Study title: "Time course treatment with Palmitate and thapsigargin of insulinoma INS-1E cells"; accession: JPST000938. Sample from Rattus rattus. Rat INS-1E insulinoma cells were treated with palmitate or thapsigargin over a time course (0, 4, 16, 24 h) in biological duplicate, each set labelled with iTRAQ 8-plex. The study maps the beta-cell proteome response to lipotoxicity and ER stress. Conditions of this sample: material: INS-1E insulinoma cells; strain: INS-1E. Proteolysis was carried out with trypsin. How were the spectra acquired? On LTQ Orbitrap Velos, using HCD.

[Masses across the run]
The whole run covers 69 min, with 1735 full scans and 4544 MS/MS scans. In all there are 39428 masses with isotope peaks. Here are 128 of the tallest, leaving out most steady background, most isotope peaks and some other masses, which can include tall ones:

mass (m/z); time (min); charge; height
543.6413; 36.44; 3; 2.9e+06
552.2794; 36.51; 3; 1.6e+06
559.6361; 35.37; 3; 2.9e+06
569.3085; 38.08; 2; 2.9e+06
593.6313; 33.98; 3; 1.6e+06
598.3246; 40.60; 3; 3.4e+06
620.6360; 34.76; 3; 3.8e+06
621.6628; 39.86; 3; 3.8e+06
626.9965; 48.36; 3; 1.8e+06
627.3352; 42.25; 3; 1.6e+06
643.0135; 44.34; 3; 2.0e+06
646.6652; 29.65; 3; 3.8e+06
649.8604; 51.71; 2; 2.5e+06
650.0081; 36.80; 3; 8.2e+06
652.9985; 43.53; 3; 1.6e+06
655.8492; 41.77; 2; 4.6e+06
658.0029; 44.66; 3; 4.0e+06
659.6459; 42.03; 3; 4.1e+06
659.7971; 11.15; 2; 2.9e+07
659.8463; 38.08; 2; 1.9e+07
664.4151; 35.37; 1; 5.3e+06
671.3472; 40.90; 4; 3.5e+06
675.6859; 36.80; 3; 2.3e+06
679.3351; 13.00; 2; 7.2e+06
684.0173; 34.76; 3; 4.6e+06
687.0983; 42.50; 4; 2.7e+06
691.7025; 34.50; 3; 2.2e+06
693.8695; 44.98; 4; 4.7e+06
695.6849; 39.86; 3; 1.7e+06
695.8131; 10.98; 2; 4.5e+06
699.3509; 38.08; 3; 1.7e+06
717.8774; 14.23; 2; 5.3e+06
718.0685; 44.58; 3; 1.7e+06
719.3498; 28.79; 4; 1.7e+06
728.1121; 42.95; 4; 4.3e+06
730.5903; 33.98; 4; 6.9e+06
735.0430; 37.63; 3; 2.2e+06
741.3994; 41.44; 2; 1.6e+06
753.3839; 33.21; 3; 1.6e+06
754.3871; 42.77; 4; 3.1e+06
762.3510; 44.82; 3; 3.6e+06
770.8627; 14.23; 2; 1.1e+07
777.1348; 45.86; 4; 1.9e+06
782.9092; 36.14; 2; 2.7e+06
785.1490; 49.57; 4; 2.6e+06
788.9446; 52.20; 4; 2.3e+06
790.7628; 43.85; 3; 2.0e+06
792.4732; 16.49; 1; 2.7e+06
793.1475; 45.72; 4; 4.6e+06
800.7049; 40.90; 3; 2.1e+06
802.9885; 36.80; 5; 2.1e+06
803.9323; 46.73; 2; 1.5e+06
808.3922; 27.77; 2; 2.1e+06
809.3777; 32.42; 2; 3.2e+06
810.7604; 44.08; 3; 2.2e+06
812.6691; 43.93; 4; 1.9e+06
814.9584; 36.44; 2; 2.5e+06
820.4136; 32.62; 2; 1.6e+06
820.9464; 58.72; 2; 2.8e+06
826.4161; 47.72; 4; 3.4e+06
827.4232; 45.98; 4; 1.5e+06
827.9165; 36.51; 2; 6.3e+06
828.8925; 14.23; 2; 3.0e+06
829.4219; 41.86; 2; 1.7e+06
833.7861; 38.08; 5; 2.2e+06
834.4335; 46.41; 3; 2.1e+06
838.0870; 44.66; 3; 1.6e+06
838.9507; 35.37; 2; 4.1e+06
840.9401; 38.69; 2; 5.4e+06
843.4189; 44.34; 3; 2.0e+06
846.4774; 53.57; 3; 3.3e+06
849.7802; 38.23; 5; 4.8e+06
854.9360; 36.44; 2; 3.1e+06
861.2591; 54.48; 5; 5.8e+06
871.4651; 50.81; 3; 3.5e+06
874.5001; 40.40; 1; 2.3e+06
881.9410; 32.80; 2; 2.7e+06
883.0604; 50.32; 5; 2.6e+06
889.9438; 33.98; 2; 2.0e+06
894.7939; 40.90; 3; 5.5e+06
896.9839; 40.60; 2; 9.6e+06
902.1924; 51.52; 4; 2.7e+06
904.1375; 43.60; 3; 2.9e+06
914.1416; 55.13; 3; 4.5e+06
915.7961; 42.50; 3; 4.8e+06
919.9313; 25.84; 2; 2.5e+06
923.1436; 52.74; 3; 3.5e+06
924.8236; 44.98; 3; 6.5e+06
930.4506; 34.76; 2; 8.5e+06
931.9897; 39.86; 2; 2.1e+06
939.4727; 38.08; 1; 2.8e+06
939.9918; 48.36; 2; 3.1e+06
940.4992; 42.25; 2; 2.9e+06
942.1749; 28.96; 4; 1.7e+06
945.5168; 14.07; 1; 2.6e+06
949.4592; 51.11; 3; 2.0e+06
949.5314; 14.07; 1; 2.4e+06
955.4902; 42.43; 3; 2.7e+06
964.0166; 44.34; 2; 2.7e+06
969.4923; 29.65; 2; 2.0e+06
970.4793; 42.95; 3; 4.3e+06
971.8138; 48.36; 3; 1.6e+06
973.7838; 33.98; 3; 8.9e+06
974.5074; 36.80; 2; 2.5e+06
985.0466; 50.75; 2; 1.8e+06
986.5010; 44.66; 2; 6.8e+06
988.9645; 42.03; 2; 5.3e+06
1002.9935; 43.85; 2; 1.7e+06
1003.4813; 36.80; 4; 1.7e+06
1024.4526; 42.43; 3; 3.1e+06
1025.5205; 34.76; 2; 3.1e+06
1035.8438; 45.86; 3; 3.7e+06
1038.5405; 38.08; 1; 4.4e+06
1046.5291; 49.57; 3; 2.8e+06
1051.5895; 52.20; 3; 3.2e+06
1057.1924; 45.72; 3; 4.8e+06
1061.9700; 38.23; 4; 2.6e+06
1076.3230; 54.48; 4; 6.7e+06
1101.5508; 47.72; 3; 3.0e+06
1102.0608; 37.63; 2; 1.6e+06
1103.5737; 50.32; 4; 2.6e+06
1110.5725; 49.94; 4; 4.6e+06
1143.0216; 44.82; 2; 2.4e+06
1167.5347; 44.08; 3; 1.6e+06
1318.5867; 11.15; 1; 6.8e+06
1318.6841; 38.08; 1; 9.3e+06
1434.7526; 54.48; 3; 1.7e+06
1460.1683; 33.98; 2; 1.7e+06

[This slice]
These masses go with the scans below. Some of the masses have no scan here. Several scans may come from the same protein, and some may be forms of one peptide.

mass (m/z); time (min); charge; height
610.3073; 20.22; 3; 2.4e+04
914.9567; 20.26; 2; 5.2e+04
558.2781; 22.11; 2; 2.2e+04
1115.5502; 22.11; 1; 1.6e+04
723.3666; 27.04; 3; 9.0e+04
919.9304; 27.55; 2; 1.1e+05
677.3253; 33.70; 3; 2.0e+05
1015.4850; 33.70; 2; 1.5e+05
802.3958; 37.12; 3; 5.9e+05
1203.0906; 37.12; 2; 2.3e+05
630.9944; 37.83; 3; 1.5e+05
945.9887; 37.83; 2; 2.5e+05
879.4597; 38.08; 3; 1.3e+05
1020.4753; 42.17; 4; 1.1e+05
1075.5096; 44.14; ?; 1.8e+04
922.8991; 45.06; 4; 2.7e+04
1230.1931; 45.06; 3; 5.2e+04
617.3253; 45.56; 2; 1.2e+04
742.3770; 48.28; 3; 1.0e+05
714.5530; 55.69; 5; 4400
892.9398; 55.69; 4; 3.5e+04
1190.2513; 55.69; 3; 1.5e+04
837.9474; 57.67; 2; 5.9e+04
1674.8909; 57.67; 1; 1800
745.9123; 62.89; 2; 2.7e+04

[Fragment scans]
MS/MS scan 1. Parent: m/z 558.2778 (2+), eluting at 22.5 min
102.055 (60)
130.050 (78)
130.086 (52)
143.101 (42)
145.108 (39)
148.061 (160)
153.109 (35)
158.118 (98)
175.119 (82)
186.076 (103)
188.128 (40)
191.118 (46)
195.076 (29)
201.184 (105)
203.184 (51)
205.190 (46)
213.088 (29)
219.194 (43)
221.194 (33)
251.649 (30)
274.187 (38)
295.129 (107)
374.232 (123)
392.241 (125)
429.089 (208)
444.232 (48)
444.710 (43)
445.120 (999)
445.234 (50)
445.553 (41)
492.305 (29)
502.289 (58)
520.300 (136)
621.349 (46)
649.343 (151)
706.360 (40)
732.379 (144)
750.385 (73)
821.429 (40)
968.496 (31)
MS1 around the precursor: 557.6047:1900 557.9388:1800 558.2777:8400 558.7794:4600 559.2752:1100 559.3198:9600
Identified fragments: {"immonium E": 102.055, "y1-H2O": 130.050, "y1": 148.061, "y2": 295.129, "b1": 392.241, "a2": 492.305, "b2-H2O": 502.289, "b2": 520.300, "a3": 621.349, "b3": 649.343, "b4-H2O": 732.379, "b4": 750.385, "b5": 821.429, "b6": 968.496}
Candidate: (itraq8)-SQETAFE
Confidence in the match: 0.99
Protein: Ubiquitin-conjugating enzyme E2 G1 (Ube2g1, P62255, Rattus norvegicus)

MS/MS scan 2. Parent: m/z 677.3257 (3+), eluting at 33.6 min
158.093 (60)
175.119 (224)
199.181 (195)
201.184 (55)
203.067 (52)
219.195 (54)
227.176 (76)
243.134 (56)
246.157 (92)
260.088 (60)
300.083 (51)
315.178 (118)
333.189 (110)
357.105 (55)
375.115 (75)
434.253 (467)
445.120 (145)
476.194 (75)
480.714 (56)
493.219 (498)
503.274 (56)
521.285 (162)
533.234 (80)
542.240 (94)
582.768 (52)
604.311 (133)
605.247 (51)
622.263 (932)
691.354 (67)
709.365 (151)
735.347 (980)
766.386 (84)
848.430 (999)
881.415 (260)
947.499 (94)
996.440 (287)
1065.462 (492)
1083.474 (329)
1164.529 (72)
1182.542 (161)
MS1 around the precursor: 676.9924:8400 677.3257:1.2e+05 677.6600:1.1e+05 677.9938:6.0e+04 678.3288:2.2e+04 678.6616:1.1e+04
Identified fragments: {"y1-NH3": 158.093, "y1": 175.119, "internal LI-CO": 199.181, "internal DS": 203.067, "internal LI": 227.176, "internal IE": 243.134, "y2": 246.157, "internal SGD": 260.088, "y3-H2O": 315.178, "y3": 333.189, "internal SGDD": 375.115, "b1": 434.253, "y4-NH3": 476.194, "y4": 493.219, "b2-H2O": 503.274, "b2": 521.285, "y5": 622.263, "b4-H2O": 691.354, "b4": 709.365, "y6": 735.347, "b5": 766.386, "y7": 848.430, "b6": 881.415, "y8": 947.499, "b7": 996.440, "b8-H2O": 1065.462, "b8": 1083.474, "b9-H2O": 1164.529, "b9": 1182.542}
Candidate: (itraq8)-ESTSGDDSVLIEC(cam)SAR
Confidence in the match: 0.99
Protein: Heat shock 70 kDa protein 14 (Hspa14, Q6AYB4, Rattus norvegicus)

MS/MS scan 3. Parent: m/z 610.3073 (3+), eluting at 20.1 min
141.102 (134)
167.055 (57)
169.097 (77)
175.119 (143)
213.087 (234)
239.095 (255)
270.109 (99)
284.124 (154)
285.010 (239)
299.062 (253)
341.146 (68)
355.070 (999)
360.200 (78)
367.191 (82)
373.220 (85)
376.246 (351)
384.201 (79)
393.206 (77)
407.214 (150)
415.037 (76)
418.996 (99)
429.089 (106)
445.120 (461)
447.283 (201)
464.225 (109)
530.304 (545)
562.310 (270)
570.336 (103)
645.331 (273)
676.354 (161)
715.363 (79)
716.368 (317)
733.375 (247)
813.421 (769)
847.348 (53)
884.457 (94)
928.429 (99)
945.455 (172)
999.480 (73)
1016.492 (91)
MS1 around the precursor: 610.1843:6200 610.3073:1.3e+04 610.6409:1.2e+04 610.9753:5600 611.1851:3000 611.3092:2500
Identified fragments: {"internal AP-CO": 141.102, "internal AP": 169.097, "y1": 175.119, "internal PD": 213.087, "internal GPD": 270.109, "internal PDA": 284.124, "internal GPDA": 341.146, "y3": 360.200, "b1": 376.246, "y8^2+": 407.214, "b2": 447.283, "y5": 530.304, "b3": 562.310, "y6": 645.331, "b4": 676.354, "b5-H2O": 715.363, "y7": 716.368, "b5": 733.375, "y8": 813.421, "y9": 884.457, "b7-NH3": 928.429, "b7": 945.455, "y10": 999.480, "b8": 1016.492}
Candidate: (itraq8)-AADNGPDAPADGLANR
Confidence in the match: 0.99
Protein: Protein FAM246A-like (LOC120095536, A0A8I6AW96, Rattus norvegicus)

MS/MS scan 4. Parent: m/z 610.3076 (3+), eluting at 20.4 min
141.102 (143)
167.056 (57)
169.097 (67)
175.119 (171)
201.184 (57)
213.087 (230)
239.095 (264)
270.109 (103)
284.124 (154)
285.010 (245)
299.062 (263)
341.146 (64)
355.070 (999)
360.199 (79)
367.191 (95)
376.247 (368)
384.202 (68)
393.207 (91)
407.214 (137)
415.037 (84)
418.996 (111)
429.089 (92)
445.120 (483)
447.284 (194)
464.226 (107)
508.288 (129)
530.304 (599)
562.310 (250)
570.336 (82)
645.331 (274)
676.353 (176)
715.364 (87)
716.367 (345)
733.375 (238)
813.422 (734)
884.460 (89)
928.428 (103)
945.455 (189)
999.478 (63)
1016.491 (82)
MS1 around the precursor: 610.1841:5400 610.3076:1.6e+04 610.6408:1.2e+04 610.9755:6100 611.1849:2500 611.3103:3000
The same precursor as scan 3 and at about the same time. Shared peaks include that scan's y3, y5, y6, y7, y8, y8^2+, y9 and y10.
Identified fragments: {"internal AP-CO": 141.102, "internal AP": 169.097, "y1": 175.119, "internal PD": 213.087, "internal GPD": 270.109, "internal PDA": 284.124, "internal GPDA": 341.146, "y3": 360.199, "b1": 376.247, "y8^2+": 407.214, "b2": 447.284, "y5": 530.304, "b3": 562.310, "y6": 645.331, "b4": 676.353, "b5-H2O": 715.364, "y7": 716.367, "b5": 733.375, "y8": 813.422, "y9": 884.460, "b7-NH3": 928.428, "b7": 945.455, "y10": 999.478, "b8": 1016.491}
Candidate: (itraq8)-AADNGPDAPADGLANR
Confidence in the match: 0.99
Protein: Protein FAM246A-like (LOC120095536, A0A8I6AW96, Rattus norvegicus)

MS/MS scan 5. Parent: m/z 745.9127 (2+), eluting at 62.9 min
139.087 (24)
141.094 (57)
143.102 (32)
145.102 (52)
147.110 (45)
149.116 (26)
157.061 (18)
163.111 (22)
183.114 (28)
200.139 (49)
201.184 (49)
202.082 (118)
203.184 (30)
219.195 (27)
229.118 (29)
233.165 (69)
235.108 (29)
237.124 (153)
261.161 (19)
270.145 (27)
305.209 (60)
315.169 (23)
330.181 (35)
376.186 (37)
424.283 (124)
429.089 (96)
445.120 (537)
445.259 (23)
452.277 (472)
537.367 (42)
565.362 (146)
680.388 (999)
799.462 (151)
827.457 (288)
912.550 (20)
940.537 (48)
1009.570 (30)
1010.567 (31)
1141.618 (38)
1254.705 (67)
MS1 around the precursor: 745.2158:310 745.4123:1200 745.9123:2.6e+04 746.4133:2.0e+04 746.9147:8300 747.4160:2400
Identified fragments: {"internal SN": 202.082, "internal LD": 229.118, "internal FI-CO": 233.165, "y2": 237.124, "internal FI": 261.161, "tag ion": 305.209, "internal ISN": 315.169, "internal LDF": 376.186, "a1": 424.283, "b1": 452.277, "a2": 537.367, "b2": 565.362, "b3": 680.388, "a4": 799.462, "b4": 827.457, "a5": 912.550, "b5": 940.537, "b6-H2O": 1009.570, "b6-H2O 13C": 1010.567, "b7": 1141.618, "b8": 1254.705}
Candidate: (itraq8)-FLDFISNIFA
Confidence in the match: 0.99
Protein: Phosphatidylinositol 5-phosphate 4-kinase type-2 gamma (Pip4k2c, O88370, Rattus norvegicus)

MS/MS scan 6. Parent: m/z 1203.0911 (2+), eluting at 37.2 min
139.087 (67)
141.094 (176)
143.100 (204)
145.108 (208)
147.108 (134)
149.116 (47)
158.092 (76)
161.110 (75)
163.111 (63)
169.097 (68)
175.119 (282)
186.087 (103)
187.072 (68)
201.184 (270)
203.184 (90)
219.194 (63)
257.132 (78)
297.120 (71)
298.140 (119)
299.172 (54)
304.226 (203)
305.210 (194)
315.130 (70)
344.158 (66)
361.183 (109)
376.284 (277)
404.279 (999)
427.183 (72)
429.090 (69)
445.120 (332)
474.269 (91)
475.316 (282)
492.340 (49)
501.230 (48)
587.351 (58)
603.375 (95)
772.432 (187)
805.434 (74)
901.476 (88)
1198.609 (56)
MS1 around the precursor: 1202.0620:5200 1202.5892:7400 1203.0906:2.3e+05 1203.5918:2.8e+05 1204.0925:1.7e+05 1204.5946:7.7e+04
Identified fragments: {"y1-NH3": 158.092, "internal PA": 169.097, "y1": 175.119, "internal GQ": 186.087, "internal GE": 187.072, "internal EGQ-H2O": 297.120, "internal PAE": 298.140, "internal GQL": 299.172, "tag ion": 305.210, "internal EGQ": 315.130, "y3-NH3": 344.158, "y3": 361.183, "a1": 376.284, "b1": 404.279, "internal PAEE": 427.183, "y4": 474.269, "b2": 475.316, "y5": 587.351, "b3": 603.375, "y7": 772.432, "b5": 805.434, "y8": 901.476, "y11": 1198.609}
Candidate: (itraq8)-VAQSDGEESPAEEGQLLGER
Confidence in the match: 0.99
Protein: Protein transport protein Sec31A (Sec31a, Q9Z2Q1, Rattus norvegicus)

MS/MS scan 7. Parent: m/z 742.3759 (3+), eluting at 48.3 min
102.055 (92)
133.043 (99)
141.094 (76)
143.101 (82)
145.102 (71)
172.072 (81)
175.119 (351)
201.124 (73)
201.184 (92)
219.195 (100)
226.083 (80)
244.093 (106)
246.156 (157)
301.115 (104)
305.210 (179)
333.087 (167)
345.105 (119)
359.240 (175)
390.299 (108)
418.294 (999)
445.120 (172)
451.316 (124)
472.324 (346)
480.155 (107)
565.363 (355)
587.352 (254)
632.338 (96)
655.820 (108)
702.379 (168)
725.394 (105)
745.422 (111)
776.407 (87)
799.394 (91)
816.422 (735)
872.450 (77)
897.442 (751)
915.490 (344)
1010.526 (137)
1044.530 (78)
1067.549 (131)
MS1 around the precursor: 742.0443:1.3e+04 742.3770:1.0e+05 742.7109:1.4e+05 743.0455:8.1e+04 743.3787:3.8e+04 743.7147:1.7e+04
Identified fragments: {"immonium E": 102.055, "immonium C(cam)": 133.043, "internal GN": 172.072, "y1": 175.119, "internal NE-H2O": 226.083, "internal NE": 244.093, "y2": 246.156, "internal GNE": 301.115, "tag ion": 305.210, "internal C(cam)GD": 333.087, "internal NDD": 345.105, "y3": 359.240, "a1": 390.299, "b1": 418.294, "y4": 472.324, "internal FC(cam)GD": 480.155, "b2": 565.363, "y5": 587.352, "y6": 702.379, "b3": 725.394, "y7-NH3": 799.394, "y7": 816.422, "b5": 897.442, "y8": 915.490, "b6": 1010.526, "y9": 1044.530, "b7": 1067.549}
Candidate: (itraq8)-IFC(cam)GDLGNEVNDDILAR
Confidence in the match: 0.99
Protein: RNA-binding protein 42 (Rbm42, Q6AXT7, Rattus norvegicus)

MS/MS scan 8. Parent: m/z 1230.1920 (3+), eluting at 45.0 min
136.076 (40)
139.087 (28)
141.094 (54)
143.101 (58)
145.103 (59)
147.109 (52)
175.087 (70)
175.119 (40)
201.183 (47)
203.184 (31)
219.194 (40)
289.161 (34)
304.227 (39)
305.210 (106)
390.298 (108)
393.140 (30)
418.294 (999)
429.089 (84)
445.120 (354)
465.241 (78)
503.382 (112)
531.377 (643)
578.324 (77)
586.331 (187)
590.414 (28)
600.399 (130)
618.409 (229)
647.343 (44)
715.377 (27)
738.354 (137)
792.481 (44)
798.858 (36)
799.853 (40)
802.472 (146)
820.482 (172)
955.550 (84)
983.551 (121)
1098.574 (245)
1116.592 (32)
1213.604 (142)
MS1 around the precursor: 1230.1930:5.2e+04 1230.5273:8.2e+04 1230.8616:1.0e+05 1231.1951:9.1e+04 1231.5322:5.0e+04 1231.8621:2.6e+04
Identified fragments: {"immonium Y": 136.076, "y1": 175.119, "y2": 289.161, "tag ion": 305.210, "b1": 465.241, "b2": 578.324, "y5": 586.331, "y6": 715.377, "b3": 738.354}
Candidate: (itraq8)-C(cam)LC(cam)PSC(cam)GTENIYDNVFEGSGM(ox)DM(ox)EPSLNR
Confidence in the match: 0.90
Protein: DNA polymerase alpha catalytic subunit (Pola1, O89042, Rattus norvegicus)

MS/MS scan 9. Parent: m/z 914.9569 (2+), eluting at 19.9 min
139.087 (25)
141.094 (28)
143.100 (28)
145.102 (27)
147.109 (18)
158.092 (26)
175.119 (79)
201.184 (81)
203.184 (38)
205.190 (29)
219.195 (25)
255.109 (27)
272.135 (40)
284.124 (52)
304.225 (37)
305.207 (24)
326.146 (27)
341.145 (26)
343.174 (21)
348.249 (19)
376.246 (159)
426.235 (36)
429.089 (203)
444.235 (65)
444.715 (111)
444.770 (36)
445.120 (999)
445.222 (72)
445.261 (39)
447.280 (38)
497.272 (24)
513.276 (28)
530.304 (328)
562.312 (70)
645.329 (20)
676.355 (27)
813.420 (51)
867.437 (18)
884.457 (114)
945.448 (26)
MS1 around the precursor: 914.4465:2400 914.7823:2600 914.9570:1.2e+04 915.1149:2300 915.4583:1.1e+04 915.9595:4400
The same neutral mass as scan 3, at another charge and at about the same time. Shared peaks include that scan's b3, b4, b7, y1, y5, y6, y8 and y9.
Identified fragments: {"y1-NH3": 158.092, "y1": 175.119, "y2-NH3": 272.135, "internal PDA": 284.124, "tag ion": 305.207, "internal GPDA": 341.145, "y3-NH3": 343.174, "a1": 348.249, "b1": 376.246, "b2": 447.280, "y5-NH3": 513.276, "y5": 530.304, "b3": 562.312, "y6": 645.329, "b4": 676.355, "y8": 813.420, "y9-NH3": 867.437, "y9": 884.457, "b7": 945.448}
Candidate: (itraq8)-AADNGPDAPADGLANR
Confidence in the match: 0.99
Protein: Protein FAM246A-like (LOC120095536, A0A8I6AW96, Rattus norvegicus)

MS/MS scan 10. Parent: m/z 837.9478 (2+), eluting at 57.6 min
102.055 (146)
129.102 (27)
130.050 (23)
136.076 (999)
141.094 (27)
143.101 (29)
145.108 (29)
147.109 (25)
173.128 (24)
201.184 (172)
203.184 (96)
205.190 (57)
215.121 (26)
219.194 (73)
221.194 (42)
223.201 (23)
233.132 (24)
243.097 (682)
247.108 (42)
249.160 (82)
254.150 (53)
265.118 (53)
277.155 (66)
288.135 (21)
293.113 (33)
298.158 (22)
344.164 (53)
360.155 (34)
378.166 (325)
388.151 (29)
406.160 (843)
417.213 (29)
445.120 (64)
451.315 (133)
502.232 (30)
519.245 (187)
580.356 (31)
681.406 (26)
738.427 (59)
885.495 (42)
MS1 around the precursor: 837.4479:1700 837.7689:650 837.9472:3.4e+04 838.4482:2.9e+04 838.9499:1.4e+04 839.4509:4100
Identified fragments: {"immonium E": 102.055, "immonium Y": 136.076, "b2": 243.097, "internal YL-CO": 249.160, "internal EY-CO": 265.118, "internal YL": 277.155, "internal EY": 293.113, "a3": 378.166, "b3-H2O": 388.151, "b3": 406.160, "y1": 451.315, "b4": 519.245, "y2": 580.356, "y3": 681.406, "y4": 738.427, "y5": 885.495}
Candidate: (ac)-AEYLASIFGTEK(itraq8)
Confidence in the match: 0.99
Protein: Splicing factor U2AF 26 kDa subunit (U2af1l4, Q7TP17, Rattus norvegicus)

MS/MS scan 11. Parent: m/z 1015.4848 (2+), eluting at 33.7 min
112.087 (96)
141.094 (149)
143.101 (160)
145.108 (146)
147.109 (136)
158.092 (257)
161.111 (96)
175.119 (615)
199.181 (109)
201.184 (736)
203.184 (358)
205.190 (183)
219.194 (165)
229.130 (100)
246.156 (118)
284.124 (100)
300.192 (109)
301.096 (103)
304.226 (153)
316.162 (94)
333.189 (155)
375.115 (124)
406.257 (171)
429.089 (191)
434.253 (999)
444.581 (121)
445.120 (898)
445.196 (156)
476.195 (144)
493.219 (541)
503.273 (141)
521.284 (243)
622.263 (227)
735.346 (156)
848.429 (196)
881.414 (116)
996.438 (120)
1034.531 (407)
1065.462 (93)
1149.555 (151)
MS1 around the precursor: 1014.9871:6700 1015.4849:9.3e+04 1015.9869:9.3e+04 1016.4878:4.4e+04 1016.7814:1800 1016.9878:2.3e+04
Same neutral mass as scan 2, in a different charge state and at about the same time. Shared peaks include scan 2's b7, y1, y2, y3, y4, y5, y6 and y7.
Identified fragments: {"immonium R-NH3": 112.087, "y1-NH3": 158.092, "y1": 175.119, "y2-NH3": 229.130, "y2": 246.156, "internal SVL": 300.192, "y3-NH3": 316.162, "y3": 333.189, "internal SGDD": 375.115, "a1": 406.257, "b1": 434.253, "y4-NH3": 476.195, "y4": 493.219, "b2-H2O": 503.273, "b2": 521.284, "y5": 622.263, "y6": 735.346, "y7": 848.429, "b6": 881.414, "b7": 996.438, "y9": 1034.531, "b8-H2O": 1065.462, "y10": 1149.555}
Candidate: (itraq8)-ESTSGDDSVLIEC(cam)SAR
Confidence in the match: 0.99
Protein: Heat shock 70 kDa protein 14 (Hspa14, Q6AYB4, Rattus norvegicus)

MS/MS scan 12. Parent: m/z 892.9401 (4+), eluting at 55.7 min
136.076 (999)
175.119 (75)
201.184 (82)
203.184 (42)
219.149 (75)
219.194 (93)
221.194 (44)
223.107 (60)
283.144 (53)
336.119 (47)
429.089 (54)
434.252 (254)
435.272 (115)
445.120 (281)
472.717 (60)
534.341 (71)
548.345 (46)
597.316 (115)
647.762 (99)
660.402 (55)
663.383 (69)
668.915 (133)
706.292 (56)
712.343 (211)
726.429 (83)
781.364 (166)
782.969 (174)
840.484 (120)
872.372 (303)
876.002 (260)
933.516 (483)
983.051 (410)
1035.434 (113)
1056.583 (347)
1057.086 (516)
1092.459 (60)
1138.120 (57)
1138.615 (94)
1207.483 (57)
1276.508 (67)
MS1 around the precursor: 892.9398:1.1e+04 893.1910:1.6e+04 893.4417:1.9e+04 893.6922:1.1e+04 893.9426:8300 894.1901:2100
Identified fragments: {"immonium Y": 136.076, "y1": 175.119, "internal YGD": 336.119, "b1": 434.252, "y3": 435.272, "y4": 534.341, "y6^2+": 548.345, "b2": 597.316, "y8-NH3^2+": 660.402, "y5": 663.383, "y8^2+": 668.915, "b3": 712.343, "y9^2+": 726.429, "y10^2+": 782.969, "y11^2+": 840.484, "b4": 872.372, "y12^2+": 876.002, "y13^2+": 933.516, "y14^2+": 983.051, "b5": 1035.434, "y15^2+": 1056.583, "y15^2+ 13C": 1057.086, "b6": 1092.459, "y16^2+": 1138.120, "y16^2+ 13C": 1138.615, "b7": 1207.483, "b8-H2O": 1276.508}
Candidate: (itraq8)-EYDC(cam)YGDSYFVDADLDQLK(itraq8)EVFLR
Confidence in the match: 0.99
Protein: DNA ligase (Lig4, A6IWS2, Rattus norvegicus)

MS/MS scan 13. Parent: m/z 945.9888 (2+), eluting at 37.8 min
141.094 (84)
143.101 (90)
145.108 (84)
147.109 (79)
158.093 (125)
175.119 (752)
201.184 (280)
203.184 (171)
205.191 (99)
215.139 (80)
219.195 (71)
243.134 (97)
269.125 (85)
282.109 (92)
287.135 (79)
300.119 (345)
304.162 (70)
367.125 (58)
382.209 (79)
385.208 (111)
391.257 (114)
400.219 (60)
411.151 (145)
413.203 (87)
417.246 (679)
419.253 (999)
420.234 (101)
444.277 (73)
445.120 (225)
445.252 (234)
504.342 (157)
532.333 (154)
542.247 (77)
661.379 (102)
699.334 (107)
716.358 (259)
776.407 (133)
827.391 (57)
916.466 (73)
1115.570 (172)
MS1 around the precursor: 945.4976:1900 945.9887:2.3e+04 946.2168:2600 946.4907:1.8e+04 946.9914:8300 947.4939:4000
Identified fragments: {"y1-NH3": 158.093, "y1": 175.119, "internal TL": 215.139, "internal LE": 243.134, "internal PSD-H2O": 282.109, "y2-NH3": 287.135, "internal PSD": 300.119, "y2": 304.162, "a1": 391.257, "y3-NH3": 400.219, "internal PSDL": 413.203, "y3": 417.246, "b1": 419.253, "a2": 504.342, "internal PSDLE": 542.247, "b3": 661.379, "y6-NH3": 699.334, "y6": 716.358, "b4": 776.407, "y7-NH3": 827.391, "b6-H2O": 916.466, "y10": 1115.570}
Candidate: (itraq8)-NLEN(deam)GTLQPSDLER
Confidence in the match: 0.99
Protein: Serine/threonine-protein kinase 24 (Stk24, B0LT89, Rattus norvegicus)

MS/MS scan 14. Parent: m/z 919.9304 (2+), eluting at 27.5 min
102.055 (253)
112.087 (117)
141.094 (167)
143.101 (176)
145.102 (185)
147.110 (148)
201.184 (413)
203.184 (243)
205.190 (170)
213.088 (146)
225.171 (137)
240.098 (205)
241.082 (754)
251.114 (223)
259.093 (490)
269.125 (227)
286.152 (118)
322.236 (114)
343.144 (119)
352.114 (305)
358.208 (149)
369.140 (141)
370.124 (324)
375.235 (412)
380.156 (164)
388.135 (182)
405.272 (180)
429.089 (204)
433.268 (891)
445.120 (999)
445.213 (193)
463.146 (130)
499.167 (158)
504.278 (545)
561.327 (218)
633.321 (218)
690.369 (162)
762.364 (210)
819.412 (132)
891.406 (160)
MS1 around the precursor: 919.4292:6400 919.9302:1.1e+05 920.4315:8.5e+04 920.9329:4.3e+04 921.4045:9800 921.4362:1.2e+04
Identified fragments: {"immonium E": 102.055, "immonium R-NH3": 112.087, "y3-NH3": 358.208, "internal EEE-H2O": 370.124, "y3": 375.235, "internal EEE": 388.135, "a1": 405.272, "b1": 433.268, "y4": 504.278, "b2": 561.327, "y5": 633.321, "b3": 690.369, "y6": 762.364, "b4": 819.412, "y7": 891.406}
Candidate: (itraq8)-QQEEEEEEERLS
Confidence in the match: 0.99
Protein: Chromogranin-A (Chga, P10354, Rattus norvegicus)

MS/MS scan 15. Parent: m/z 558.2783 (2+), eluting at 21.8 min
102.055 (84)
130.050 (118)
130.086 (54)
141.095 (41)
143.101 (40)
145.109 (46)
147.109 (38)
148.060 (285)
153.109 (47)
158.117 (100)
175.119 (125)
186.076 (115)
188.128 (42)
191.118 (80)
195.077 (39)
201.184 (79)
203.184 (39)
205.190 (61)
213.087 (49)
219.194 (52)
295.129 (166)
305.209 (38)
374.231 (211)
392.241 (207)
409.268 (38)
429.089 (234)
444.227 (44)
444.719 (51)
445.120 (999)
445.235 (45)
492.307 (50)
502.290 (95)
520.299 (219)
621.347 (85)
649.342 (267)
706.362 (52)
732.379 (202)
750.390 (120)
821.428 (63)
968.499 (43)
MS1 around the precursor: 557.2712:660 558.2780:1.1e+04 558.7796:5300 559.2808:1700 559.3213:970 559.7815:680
The same precursor as scan 1. The peaks in common include scan 1's b1, b2, b3, b4, b5, b6, y1 and y2.
Identified fragments: {"immonium E": 102.055, "y1-H2O": 130.050, "y1": 148.060, "y2": 295.129, "tag ion": 305.209, "b1": 392.241, "a2": 492.307, "b2-H2O": 502.290, "b2": 520.299, "a3": 621.347, "b3": 649.342, "b4-H2O": 732.379, "b4": 750.390, "b5": 821.428, "b6": 968.499}
Candidate: (itraq8)-SQETAFE
Confidence in the match: 0.99
Protein: Ubiquitin-conjugating enzyme E2 G1 (Ube2g1, P62255, Rattus norvegicus)

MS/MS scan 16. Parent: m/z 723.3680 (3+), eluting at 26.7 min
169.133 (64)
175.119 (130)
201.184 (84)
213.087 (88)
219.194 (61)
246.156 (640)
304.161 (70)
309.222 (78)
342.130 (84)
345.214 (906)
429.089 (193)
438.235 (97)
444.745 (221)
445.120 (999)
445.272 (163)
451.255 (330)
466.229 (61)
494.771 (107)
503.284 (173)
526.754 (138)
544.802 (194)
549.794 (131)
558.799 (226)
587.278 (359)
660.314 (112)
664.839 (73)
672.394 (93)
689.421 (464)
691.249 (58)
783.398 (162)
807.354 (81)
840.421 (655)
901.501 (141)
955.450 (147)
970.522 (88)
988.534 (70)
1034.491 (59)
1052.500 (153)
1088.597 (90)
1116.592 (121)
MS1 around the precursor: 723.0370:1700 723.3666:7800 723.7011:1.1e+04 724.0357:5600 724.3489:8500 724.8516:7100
Identified fragments: {"y1": 175.119, "internal DP": 213.087, "y2": 246.156, "internal PED": 342.130, "b3^2+": 345.214, "b5^2+": 451.255, "internal PN(deam)GPV": 466.229, "b6^2+": 494.771, "y10^2+": 526.754, "b7-H2O^2+": 549.794, "b7^2+": 558.799, "y5": 587.278, "b9^2+": 664.839, "b3-NH3": 672.394, "b3": 689.421, "y7": 783.398, "y8": 840.421, "b5": 901.501, "y9": 955.450, "b6-H2O": 970.522, "b6": 988.534, "y10-H2O": 1034.491, "y10": 1052.500, "a7": 1088.597, "b7": 1116.592}
Candidate: (itraq8)-RLDPDSQPN(deam)GPVPEDAR
Confidence in the match: 0.99
Protein: Protein FAM246A-like (LOC120095536, A0A8I6AW96, Rattus norvegicus)

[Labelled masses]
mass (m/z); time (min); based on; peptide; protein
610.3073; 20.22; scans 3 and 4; (itraq8)-AADNGPDAPADGLANR; Protein FAM246A-like (A0A8I6AW96)
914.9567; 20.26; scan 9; (itraq8)-AADNGPDAPADGLANR; Protein FAM246A-like (A0A8I6AW96)
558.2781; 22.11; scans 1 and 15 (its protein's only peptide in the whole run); (itraq8)-SQETAFE; Ube2g1 (rests on one peptide)
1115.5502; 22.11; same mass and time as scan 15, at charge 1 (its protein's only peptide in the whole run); (itraq8)-SQETAFE; Ube2g1 (rests on one peptide)
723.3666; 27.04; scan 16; (itraq8)-RLDPDSQPN(deam)GPVPEDAR; Protein FAM246A-like (A0A8I6AW96)
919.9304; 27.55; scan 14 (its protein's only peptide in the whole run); (itraq8)-QQEEEEEEERLS; Chga (rests on one peptide)
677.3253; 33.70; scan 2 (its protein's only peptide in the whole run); (itraq8)-ESTSGDDSVLIEC(cam)SAR; Hspa14 (rests on one peptide)
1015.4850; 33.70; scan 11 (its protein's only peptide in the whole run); (itraq8)-ESTSGDDSVLIEC(cam)SAR; Hspa14 (rests on one peptide)
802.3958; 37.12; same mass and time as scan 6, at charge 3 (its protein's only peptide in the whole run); (itraq8)-VAQSDGEESPAEEGQLLGER; Sec31a (rests on one peptide)
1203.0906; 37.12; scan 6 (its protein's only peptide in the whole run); (itraq8)-VAQSDGEESPAEEGQLLGER; Sec31a (rests on one peptide)
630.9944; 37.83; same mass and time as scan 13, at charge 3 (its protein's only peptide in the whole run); (itraq8)-NLEN(deam)GTLQPSDLER; Stk24 (rests on one peptide)
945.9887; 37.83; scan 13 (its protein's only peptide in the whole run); (itraq8)-NLEN(deam)GTLQPSDLER; Stk24 (rests on one peptide)
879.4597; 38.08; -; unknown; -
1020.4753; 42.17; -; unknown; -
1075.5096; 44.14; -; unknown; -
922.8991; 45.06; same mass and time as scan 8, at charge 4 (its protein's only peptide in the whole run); (itraq8)-C(cam)LC(cam)PSC(cam)GTENIYDNVFEGSGM(ox)DM(ox)EPSLNR; Pola1 (rests on one peptide)
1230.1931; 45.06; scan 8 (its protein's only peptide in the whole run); (itraq8)-C(cam)LC(cam)PSC(cam)GTENIYDNVFEGSGM(ox)DM(ox)EPSLNR; Pola1 (rests on one peptide)
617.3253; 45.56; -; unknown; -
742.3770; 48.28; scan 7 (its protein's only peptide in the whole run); (itraq8)-IFC(cam)GDLGNEVNDDILAR; Rbm42 (rests on one peptide)
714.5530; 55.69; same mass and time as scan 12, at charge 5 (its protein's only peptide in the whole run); (itraq8)-EYDC(cam)YGDSYFVDADLDQLK(itraq8)EVFLR; Lig4 (rests on one peptide)
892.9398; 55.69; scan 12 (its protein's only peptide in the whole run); (itraq8)-EYDC(cam)YGDSYFVDADLDQLK(itraq8)EVFLR; Lig4 (rests on one peptide)
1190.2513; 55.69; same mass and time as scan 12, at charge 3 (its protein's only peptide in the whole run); (itraq8)-EYDC(cam)YGDSYFVDADLDQLK(itraq8)EVFLR; Lig4 (rests on one peptide)
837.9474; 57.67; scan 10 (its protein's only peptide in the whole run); (ac)-AEYLASIFGTEK(itraq8); U2af1l4 (rests on one peptide)
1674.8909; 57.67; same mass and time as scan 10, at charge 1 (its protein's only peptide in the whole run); (ac)-AEYLASIFGTEK(itraq8); U2af1l4 (rests on one peptide)
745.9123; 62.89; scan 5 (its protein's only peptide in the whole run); (itraq8)-FLDFISNIFA; Pip4k2c (rests on one peptide)

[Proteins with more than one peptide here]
- Scans 3, 4, 9 and 16: 2 peptides of Protein FAM246A-like (LOC120095536, A0A8I6AW96, Rattus norvegicus). These scans cover residues 29-45 and 193-208 of its 230 residues.